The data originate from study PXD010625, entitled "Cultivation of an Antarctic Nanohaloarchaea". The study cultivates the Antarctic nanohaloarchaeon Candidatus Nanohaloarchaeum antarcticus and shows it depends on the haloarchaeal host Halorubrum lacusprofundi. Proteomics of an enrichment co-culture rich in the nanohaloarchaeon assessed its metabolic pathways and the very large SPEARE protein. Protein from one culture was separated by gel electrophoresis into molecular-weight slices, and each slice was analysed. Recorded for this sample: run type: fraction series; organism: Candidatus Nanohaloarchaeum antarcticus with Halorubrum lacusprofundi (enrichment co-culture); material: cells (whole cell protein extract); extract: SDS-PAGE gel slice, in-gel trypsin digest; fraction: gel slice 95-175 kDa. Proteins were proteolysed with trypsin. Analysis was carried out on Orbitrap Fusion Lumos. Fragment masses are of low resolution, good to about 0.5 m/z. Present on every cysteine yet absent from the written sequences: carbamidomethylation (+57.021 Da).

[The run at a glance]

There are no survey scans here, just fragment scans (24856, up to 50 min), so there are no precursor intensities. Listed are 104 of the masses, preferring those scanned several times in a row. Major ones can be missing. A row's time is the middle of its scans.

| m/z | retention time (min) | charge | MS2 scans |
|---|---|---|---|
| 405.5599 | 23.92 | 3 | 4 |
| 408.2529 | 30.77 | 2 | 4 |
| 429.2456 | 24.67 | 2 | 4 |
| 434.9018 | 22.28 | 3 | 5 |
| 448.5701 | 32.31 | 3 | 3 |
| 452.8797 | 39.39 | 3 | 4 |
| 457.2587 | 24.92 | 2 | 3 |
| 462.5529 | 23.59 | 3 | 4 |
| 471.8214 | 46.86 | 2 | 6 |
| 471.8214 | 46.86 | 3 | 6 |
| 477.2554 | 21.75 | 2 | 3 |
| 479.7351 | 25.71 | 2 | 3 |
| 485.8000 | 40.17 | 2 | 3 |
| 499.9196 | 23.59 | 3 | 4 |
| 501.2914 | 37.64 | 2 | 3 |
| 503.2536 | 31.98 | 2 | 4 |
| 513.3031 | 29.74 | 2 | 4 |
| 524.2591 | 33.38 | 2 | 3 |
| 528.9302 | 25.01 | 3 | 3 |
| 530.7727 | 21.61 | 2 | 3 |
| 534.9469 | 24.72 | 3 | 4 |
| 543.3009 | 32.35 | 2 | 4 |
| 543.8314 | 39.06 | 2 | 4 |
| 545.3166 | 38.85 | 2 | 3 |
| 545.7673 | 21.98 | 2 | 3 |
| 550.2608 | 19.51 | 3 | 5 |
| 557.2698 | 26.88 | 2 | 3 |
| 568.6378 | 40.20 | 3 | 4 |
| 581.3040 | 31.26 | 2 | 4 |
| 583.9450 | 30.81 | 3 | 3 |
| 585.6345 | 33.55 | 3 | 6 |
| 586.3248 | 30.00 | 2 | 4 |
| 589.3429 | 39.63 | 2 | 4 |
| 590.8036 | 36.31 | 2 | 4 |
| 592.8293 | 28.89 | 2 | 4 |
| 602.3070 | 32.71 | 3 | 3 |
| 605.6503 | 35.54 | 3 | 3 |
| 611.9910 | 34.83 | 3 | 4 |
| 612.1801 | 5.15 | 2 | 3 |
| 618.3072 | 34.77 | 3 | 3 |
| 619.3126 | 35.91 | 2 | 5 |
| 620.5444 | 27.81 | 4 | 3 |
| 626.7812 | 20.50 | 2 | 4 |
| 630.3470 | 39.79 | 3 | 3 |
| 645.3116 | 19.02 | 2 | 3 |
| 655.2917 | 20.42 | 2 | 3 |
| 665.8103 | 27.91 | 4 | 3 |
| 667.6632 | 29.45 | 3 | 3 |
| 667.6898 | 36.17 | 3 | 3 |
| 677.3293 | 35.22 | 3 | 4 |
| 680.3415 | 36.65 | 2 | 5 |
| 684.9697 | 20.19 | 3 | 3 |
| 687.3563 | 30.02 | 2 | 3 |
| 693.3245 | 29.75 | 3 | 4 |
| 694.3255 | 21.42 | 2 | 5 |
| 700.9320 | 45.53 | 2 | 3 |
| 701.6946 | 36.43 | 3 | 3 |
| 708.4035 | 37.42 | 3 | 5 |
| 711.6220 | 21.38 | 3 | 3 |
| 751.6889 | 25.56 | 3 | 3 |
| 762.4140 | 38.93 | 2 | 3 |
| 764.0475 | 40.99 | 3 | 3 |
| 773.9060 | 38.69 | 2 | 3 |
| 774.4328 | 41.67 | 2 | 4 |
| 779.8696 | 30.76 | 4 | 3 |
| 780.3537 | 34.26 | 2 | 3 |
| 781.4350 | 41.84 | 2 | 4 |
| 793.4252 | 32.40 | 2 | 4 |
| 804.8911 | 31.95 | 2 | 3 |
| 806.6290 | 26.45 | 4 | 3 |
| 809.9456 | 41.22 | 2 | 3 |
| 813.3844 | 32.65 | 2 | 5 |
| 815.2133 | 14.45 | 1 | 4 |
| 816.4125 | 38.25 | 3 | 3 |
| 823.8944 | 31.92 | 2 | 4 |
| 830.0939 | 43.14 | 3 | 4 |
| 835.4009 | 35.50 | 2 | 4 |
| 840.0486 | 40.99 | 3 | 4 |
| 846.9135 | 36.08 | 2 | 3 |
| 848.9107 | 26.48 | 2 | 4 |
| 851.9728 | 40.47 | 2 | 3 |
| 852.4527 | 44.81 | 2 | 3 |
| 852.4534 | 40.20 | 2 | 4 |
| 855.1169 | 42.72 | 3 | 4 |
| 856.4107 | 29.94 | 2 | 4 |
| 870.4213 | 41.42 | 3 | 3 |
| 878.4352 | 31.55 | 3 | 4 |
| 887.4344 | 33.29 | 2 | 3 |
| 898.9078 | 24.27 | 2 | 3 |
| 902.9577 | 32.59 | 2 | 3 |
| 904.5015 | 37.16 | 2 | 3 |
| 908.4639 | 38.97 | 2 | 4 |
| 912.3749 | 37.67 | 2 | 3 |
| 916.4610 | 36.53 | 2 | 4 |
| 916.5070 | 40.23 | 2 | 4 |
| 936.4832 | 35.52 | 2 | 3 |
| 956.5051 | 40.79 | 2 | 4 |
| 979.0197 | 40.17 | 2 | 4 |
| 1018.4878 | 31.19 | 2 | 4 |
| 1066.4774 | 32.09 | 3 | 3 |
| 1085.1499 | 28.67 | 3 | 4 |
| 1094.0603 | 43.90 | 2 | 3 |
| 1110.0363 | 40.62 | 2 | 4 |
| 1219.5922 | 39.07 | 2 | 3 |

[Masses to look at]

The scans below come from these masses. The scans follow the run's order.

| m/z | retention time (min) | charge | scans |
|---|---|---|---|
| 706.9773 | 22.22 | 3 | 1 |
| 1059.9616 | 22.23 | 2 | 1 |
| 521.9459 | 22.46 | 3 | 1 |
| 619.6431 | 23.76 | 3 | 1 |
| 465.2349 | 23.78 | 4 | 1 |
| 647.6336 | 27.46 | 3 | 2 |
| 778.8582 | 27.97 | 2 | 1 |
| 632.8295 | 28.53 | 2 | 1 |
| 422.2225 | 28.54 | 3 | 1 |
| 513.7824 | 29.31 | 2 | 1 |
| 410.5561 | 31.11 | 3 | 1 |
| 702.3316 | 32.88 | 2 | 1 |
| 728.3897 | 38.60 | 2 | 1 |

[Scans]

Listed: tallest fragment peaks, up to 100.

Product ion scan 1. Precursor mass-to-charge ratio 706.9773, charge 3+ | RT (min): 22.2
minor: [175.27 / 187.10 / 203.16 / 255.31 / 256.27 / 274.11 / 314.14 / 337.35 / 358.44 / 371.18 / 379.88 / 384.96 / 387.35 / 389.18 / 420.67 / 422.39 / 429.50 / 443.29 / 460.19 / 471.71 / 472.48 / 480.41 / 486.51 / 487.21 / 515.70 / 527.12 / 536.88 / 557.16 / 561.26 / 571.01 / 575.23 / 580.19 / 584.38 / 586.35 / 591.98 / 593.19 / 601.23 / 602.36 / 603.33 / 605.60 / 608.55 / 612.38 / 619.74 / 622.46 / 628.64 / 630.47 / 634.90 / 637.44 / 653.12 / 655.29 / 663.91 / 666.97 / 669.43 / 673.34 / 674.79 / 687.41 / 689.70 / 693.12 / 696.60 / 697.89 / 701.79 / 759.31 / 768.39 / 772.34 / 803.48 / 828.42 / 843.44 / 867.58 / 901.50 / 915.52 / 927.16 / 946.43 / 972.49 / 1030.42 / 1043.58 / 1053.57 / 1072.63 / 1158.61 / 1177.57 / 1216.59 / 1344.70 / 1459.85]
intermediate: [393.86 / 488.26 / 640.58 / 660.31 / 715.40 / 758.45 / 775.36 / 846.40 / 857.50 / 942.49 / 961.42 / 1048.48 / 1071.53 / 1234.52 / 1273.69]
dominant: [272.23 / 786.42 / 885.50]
Best match: LDRGGSEAVGESDADGDTDPR (prob. 0.99)
Annotation:
175.27,y_1
272.23,y_2
387.35,y_3
393.86,b_8++
443.29,b_9++
488.26,y_4
586.35,b_6
603.33,y_5
637.44,b_13++
660.31,y_6
715.40,b_7
758.45,a_8 or y_15-H2O++
768.39,b_8-H2O
775.36,y_7
786.42,b_8
828.42,y_8-H2O
846.40,y_8
857.50,a_9
885.50,b_9
942.49,b_10
961.42,y_9
1043.58,a_11
1048.48,y_10
1053.57,b_11-H2O
1071.53,b_11
1072.63,b_11 M+1
1158.61,b_12
1177.57,y_11
1234.52,y_12
1273.69,b_13
1344.70,b_14

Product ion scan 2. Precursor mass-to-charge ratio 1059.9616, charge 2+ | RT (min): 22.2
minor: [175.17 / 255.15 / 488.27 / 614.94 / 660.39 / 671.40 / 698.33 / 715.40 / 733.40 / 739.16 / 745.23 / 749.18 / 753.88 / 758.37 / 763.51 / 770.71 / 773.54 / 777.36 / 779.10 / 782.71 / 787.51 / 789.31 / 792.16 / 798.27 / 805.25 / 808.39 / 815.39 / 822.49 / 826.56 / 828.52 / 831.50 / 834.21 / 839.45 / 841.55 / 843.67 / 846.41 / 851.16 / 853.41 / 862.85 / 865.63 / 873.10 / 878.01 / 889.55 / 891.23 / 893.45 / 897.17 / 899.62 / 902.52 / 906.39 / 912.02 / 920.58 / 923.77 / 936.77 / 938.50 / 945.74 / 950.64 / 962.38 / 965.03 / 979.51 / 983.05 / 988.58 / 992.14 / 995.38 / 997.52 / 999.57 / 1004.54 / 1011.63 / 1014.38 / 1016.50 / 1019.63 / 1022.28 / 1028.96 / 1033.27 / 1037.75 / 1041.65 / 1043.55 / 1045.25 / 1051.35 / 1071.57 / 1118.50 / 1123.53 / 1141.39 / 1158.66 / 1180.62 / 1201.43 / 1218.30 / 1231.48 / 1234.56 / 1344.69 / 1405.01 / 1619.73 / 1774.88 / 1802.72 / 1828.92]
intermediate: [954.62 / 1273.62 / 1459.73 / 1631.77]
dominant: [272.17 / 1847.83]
Same neutral mass as scan 1, in a different charge state and at about the same time. Shared peaks include that scan's b_13, b_14, y_1, y_2, y_4, y_6, y_8 and y_12.
Best match: LDRGGSEAVGESDADGDTDPR (prob. 0.99)
Annotation:
175.17,y_1
255.15,y_2-NH3
272.17,y_2
488.27,y_4
660.39,y_6
715.40,b_7
846.41,y_8
1043.55,a_11
1071.57,b_11
1234.56,y_12
1273.62,b_13
1344.69,b_14
1459.73,b_15
1631.77,b_17
1847.83,b_19

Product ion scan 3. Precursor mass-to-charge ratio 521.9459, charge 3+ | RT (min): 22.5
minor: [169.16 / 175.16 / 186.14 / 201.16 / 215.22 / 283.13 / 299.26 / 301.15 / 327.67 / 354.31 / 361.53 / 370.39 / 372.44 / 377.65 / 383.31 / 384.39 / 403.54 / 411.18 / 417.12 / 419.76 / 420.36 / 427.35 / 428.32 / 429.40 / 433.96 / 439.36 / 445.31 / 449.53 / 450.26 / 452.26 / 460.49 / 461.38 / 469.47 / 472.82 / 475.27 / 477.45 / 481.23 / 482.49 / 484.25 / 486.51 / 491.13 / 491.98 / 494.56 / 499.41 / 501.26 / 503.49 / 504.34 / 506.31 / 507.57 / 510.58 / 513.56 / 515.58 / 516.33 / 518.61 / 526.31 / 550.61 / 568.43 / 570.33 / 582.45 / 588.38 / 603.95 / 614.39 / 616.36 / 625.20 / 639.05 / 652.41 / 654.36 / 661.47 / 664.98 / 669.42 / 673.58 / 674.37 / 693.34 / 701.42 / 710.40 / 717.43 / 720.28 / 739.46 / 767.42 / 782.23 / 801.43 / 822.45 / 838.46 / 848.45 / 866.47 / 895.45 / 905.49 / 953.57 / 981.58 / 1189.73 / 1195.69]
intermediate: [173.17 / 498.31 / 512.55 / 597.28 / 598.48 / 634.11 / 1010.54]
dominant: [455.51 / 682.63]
Best match: TVPAGKGDQIVDAHR (prob. 0.99)
Annotation:
173.17,a_2
175.16,y_1
201.16,b_2
383.31,y_3
455.51,y_13+++
484.25,b_10++
498.31,y_4
499.41,y_4 M+1
597.28,y_5
598.48,y_11++
634.11,y_12++
673.58,y_13-H2O++
682.63,y_13++
710.40,y_6
838.46,y_7
1010.54,y_9
1195.69,y_11

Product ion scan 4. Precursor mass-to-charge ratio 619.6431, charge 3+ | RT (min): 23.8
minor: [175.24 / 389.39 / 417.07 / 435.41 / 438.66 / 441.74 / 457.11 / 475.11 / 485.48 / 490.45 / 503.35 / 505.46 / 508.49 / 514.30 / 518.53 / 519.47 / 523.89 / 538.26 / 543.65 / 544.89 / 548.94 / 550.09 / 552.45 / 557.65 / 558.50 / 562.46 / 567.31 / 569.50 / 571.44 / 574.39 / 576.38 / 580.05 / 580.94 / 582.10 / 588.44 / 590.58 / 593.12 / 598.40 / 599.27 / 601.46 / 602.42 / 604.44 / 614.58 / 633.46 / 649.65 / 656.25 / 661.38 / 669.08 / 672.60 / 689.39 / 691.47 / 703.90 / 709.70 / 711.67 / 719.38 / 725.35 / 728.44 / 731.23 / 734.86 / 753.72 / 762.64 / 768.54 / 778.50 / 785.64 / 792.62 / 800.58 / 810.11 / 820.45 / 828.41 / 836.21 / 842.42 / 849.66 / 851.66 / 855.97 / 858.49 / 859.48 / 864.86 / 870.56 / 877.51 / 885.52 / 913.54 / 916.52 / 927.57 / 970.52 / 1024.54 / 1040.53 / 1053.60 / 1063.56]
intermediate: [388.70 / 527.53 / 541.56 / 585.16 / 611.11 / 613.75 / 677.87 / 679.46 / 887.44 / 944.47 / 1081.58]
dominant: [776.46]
Best match: RFVSNGPEGHPGANYVR (prob. 0.99)
Annotation:
175.24,y_1
388.70,y_7++
541.56,b_10++ or y_10-H2O++
613.75,parent-H2O+++
661.38,b_6
679.46,y_6
776.46,y_7
887.44,b_8
913.54,y_8
944.47,b_9
970.52,y_9
1081.58,b_10

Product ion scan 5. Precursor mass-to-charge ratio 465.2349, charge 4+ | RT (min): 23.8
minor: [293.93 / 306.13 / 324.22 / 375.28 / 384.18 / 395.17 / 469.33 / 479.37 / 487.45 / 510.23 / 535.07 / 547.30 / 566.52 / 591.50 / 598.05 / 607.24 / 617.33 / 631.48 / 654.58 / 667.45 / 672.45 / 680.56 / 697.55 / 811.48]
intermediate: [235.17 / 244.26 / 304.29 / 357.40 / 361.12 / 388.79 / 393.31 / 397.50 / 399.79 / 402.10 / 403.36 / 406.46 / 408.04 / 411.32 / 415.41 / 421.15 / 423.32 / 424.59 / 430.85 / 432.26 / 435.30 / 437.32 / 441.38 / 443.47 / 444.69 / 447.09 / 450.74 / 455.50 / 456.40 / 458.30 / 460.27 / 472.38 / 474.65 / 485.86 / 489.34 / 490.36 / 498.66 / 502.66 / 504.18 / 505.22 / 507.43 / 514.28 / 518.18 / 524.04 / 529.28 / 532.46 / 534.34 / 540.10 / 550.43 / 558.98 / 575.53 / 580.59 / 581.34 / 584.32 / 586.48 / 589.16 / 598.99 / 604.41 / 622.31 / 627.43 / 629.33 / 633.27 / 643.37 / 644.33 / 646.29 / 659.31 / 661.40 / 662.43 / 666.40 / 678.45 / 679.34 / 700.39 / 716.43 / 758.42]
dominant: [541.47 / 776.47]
Best match: RFVSNGPEGHPGANYVR as its M+1 isotope (prob. 0.99)
Annotation:
304.29,b_2
375.28,a_3
403.36,b_3
437.32,y_3
472.38,b_4-H2O
485.86,y_9++ or y_14+++
490.36,b_4
541.47,b_10++
550.43,y_10++
598.99,y_11++
604.41,b_5 or y_5-H2O
622.31,y_5
627.43,y_12++
643.37,b_6-H2O
661.40,b_6 or y_6-H2O
758.42,b_7 or y_7-H2O
776.47,y_7

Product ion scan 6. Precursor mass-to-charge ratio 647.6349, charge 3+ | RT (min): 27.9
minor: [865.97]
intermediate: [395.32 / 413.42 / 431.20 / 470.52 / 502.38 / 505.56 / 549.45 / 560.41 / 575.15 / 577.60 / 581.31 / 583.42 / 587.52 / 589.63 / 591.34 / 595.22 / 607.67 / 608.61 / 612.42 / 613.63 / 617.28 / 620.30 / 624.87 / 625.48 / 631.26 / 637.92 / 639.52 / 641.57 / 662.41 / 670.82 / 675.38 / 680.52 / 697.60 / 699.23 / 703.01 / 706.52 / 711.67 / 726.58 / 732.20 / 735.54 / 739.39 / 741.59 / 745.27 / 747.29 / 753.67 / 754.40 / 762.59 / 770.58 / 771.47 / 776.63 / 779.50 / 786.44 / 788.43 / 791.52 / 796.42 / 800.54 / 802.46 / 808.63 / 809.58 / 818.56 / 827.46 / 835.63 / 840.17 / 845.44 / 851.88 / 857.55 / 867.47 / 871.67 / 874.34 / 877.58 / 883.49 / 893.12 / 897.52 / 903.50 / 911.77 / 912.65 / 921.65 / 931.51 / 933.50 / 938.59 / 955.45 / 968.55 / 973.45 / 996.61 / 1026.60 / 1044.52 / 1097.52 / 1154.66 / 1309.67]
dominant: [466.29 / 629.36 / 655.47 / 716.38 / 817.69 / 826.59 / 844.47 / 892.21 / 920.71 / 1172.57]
Best match: no peptide assigned

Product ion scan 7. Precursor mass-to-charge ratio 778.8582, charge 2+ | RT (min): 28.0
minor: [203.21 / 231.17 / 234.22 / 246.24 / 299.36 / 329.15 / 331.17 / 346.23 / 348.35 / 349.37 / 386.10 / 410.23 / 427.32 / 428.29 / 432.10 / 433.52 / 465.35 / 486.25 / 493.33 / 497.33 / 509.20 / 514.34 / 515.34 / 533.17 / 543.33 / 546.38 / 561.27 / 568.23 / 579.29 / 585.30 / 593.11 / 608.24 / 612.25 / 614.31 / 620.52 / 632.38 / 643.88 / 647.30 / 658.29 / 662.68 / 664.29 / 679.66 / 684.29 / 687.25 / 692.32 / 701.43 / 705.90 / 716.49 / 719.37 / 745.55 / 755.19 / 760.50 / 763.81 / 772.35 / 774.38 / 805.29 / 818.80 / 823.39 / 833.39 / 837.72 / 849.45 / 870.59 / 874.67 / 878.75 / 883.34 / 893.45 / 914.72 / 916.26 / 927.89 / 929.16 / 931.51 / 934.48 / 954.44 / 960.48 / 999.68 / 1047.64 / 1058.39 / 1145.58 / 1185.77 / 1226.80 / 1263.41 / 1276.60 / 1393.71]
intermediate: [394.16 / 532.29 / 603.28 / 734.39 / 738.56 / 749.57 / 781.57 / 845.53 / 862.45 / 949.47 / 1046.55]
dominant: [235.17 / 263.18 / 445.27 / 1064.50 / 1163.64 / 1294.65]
Best match: YVMVDSQMASPNSK (prob. 0.99)
Annotation:
234.22,y_2
235.17,a_2
263.18,b_2
331.17,y_3-NH3
348.35,y_3
394.16,b_3
427.32,y_4-H2O
445.27,y_4
465.35,a_4
493.33,b_4
514.34,y_5-H2O
532.29,y_5
533.17,y_5 M+1
585.30,y_6-H2O
603.28,y_6
608.24,b_5
734.39,y_7
805.29,b_7-H2O
823.39,b_7
862.45,y_8
931.51,y_9-H2O
949.47,y_9
954.44,b_8
1046.55,y_10-H2O
1047.64,y_10-H2O M+1
1064.50,y_10
1145.58,y_11-H2O
1163.64,y_11
1276.60,y_12-H2O
1294.65,y_12
1393.71,y_13

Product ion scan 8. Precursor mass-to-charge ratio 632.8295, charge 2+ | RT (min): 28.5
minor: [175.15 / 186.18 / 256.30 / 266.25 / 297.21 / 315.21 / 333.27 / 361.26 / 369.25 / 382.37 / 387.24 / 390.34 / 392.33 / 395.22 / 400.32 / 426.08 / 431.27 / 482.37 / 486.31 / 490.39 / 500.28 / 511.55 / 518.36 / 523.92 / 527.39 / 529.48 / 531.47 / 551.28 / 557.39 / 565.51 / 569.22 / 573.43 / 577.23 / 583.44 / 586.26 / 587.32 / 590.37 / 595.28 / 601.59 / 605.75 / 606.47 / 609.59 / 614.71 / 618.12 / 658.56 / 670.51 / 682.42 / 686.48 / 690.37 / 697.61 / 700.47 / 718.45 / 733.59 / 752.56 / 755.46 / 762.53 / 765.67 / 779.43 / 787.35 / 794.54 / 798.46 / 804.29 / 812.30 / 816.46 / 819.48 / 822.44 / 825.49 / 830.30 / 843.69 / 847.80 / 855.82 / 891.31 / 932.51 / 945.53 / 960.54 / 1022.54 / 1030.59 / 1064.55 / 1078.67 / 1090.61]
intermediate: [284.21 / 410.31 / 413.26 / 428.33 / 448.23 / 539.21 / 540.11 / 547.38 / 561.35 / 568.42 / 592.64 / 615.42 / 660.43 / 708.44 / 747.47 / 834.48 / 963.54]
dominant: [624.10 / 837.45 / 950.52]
Best match: EGKIEFLSGER (prob. 0.99)
Annotation:
175.15,y_1
297.21,b_3-H2O
315.21,b_3
361.26,y_3
400.32,a_4
410.31,b_4-H2O
428.33,b_4
431.27,y_4-NH3
448.23,y_4
540.11,y_9++
557.39,b_5
561.35,y_5
568.42,y_10++
624.10,parent-H2O++
686.48,b_6-H2O
690.37,y_6-H2O
708.44,y_6
819.48,y_7-H2O
837.45,y_7
932.51,y_8-H2O
950.52,y_8
1078.67,y_9
1090.61,b_10

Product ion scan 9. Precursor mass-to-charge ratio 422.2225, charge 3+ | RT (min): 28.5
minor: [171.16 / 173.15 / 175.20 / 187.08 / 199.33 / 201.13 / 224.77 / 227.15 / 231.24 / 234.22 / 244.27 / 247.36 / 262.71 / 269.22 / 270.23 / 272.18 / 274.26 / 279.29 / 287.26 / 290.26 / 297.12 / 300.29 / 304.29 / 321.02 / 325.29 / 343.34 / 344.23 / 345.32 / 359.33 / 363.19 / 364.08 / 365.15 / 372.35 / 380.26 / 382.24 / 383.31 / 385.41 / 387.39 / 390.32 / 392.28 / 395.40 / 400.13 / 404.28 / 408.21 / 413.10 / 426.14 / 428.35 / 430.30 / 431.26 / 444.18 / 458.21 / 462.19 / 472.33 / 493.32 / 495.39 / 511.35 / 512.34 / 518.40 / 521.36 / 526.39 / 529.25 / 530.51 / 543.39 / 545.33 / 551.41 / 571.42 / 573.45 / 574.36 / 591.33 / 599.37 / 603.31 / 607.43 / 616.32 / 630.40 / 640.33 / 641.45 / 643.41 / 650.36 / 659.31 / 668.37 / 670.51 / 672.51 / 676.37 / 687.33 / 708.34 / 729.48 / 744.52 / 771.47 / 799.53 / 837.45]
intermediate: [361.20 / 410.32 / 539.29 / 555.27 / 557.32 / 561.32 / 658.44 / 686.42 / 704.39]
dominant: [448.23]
Same neutral mass as scan 8, in a different charge state and at about the same time. The peaks in common include scan 8's b_4, b_5, y_1, y_3, y_4, y_5 and y_6.
Best match: EGKIEFLSGER (prob. 0.99)
Annotation:
175.20,y_1
361.20,y_3
410.32,b_4-H2O or y_7-H2O++
428.35,b_4
431.26,y_4-NH3
448.23,y_4
539.29,b_5-H2O
557.32,b_5
561.32,y_5
686.42,b_6-H2O
687.33,b_6-H2O M+1
704.39,b_6
708.34,y_6

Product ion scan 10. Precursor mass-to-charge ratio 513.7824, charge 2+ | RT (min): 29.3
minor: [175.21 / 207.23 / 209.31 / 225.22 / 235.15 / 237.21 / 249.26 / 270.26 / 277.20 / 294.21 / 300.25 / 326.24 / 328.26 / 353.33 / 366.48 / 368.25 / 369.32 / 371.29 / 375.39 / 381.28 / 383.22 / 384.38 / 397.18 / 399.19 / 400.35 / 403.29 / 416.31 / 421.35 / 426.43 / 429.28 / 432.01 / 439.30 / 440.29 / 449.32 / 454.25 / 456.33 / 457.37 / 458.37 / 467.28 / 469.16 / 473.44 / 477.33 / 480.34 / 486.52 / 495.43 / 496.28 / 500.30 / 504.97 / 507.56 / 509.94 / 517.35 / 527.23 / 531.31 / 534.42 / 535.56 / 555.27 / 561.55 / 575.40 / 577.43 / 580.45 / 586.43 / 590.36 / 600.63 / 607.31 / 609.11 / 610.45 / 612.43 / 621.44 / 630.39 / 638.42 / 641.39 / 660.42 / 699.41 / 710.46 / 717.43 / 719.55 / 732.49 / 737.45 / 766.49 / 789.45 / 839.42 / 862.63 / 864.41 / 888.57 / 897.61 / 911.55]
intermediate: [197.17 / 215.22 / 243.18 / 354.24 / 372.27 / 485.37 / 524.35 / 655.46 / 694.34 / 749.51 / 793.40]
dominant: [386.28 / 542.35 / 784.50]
Best match: EIEIGVPNR (prob. 0.99)
Annotation:
175.21,y_1
215.22,a_2
225.22,b_2-H2O
243.18,b_2
328.26,y_6++
354.24,b_3-H2O
369.32,y_3-NH3
372.27,b_3
386.28,y_3
449.32,y_8++
457.37,a_4
467.28,b_4-H2O
485.37,y_4
486.52,y_4 M+1
524.35,b_5-H2O
542.35,y_5
638.42,y_6-NH3
655.46,y_6
766.49,y_7-H2O
784.50,y_7

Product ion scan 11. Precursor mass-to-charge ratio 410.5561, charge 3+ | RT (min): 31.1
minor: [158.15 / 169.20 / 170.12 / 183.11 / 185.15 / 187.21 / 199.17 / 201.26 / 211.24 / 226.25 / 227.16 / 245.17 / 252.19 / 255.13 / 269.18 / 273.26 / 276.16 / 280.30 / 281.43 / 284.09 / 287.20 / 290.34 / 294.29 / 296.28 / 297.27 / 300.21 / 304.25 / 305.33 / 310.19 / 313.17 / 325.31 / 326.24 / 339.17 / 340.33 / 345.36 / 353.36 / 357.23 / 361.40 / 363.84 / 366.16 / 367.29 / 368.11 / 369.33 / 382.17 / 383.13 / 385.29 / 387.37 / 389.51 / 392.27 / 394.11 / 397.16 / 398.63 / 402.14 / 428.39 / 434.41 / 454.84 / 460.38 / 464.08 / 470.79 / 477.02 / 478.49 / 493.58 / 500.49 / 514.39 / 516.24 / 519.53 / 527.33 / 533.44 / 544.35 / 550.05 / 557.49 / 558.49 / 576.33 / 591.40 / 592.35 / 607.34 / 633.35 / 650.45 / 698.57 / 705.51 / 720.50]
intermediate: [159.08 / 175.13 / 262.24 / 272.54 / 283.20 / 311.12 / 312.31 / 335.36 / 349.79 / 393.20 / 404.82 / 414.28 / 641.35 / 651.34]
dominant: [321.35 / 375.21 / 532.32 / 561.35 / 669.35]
Best match: FRIDHWLSR (prob. 0.99)
Annotation:
159.08,imm(W)
175.13,y_1
262.24,y_2
287.20,b_2-NH3
304.25,b_2
335.36,b_5++
349.79,y_5++
357.23,y_3-H2O
375.21,y_3
404.82,parent-H2O+++
428.39,b_6++
532.32,b_4
533.44,b_4 M+1
561.35,y_4
651.34,b_5-H2O
669.35,b_5

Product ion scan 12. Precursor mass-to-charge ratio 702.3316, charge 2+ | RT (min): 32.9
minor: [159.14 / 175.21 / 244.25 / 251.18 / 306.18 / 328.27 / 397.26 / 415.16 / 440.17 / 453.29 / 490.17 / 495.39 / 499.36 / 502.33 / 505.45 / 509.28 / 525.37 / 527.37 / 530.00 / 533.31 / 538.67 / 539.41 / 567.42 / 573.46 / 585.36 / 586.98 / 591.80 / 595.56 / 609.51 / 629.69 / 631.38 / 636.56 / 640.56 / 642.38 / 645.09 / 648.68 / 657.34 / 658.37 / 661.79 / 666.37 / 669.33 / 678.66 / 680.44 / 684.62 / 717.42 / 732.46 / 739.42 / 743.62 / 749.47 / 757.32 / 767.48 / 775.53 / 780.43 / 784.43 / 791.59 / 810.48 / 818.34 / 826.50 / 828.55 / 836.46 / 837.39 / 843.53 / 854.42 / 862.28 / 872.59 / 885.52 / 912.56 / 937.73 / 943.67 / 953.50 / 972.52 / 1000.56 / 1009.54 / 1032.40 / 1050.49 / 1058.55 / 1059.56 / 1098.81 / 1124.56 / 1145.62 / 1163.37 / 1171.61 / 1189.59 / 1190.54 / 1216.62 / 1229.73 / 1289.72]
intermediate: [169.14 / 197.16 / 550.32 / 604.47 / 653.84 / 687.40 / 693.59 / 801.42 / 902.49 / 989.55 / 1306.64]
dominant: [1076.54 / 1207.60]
Best match: PVMSSTNHPFMR (prob. 0.99)
Annotation:
169.14,a_2
175.21,y_1
197.16,b_2
306.18,y_2
328.27,b_3
415.16,b_4
495.39,y_8++
533.31,y_4-NH3
550.32,y_4
585.36,b_6-H2O
595.56,y_10-H2O++
604.47,y_10++
653.84,y_11++
687.40,y_5
693.59,parent-H2O++
717.42,b_7
784.43,y_6-NH3
801.42,y_6
826.50,a_8
836.46,b_8-H2O
854.42,b_8
902.49,y_7
972.52,y_8-NH3
989.55,y_8
1058.55,y_9-H2O
1076.54,y_9
1189.59,y_10-H2O
1207.60,y_10
1306.64,y_11

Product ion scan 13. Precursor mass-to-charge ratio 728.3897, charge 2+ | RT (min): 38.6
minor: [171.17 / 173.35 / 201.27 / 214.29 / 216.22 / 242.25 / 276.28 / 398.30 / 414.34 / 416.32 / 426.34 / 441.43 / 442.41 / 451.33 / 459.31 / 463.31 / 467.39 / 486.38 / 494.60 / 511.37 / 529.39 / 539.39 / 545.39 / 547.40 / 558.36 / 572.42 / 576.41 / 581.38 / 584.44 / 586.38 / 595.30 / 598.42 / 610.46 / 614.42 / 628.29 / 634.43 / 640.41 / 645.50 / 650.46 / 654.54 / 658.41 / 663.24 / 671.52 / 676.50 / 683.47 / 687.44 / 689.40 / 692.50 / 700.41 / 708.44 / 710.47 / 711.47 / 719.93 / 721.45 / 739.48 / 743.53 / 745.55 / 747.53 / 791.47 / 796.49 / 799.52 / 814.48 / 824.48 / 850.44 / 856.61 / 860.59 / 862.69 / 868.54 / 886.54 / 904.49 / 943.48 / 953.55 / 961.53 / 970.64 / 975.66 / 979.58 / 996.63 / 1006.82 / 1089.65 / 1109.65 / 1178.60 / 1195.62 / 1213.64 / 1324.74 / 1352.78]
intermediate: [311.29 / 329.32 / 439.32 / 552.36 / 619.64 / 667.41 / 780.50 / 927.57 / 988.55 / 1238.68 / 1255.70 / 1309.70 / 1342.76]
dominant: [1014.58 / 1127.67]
Best match: ISQLSFLDLYEK (prob. 0.85) or ISQLSFIDLYEK (prob. 0.15)
Annotation (first sequence):
201.27,b_2
276.28,y_2
311.29,b_3-H2O
329.32,b_3
414.34,a_4
439.32,y_3
442.41,b_4
511.37,b_5-H2O
529.39,b_5
552.36,y_4
619.64,y_10-H2O++
658.41,b_6-H2O
667.41,y_5
676.50,b_6
780.50,y_6
886.54,b_8-H2O
904.49,b_8
927.57,y_7
996.63,y_8-H2O
1014.58,y_8
1109.65,y_9-H2O
1127.67,y_9
1238.68,y_10-NH3
1255.70,y_10
1309.70,b_11
1324.74,y_11-H2O
1342.76,y_11

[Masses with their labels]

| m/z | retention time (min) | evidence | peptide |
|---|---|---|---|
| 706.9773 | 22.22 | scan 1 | LDRGGSEAVGESDADGDTDPR |
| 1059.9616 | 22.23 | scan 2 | LDRGGSEAVGESDADGDTDPR |
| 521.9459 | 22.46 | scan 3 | TVPAGKGDQIVDAHR |
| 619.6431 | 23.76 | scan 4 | RFVSNGPEGHPGANYVR |
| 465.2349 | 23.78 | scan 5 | RFVSNGPEGHPGANYVR as its M+1 isotope |
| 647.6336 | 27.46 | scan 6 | not assigned |
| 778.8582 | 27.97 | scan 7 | YVMVDSQMASPNSK |
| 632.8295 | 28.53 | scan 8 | EGKIEFLSGER |
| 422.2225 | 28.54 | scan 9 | EGKIEFLSGER |
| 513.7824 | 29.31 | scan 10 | EIEIGVPNR |
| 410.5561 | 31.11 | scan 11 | FRIDHWLSR |
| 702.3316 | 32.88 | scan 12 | PVMSSTNHPFMR |
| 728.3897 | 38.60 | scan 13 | ISQLSFLDLYEK |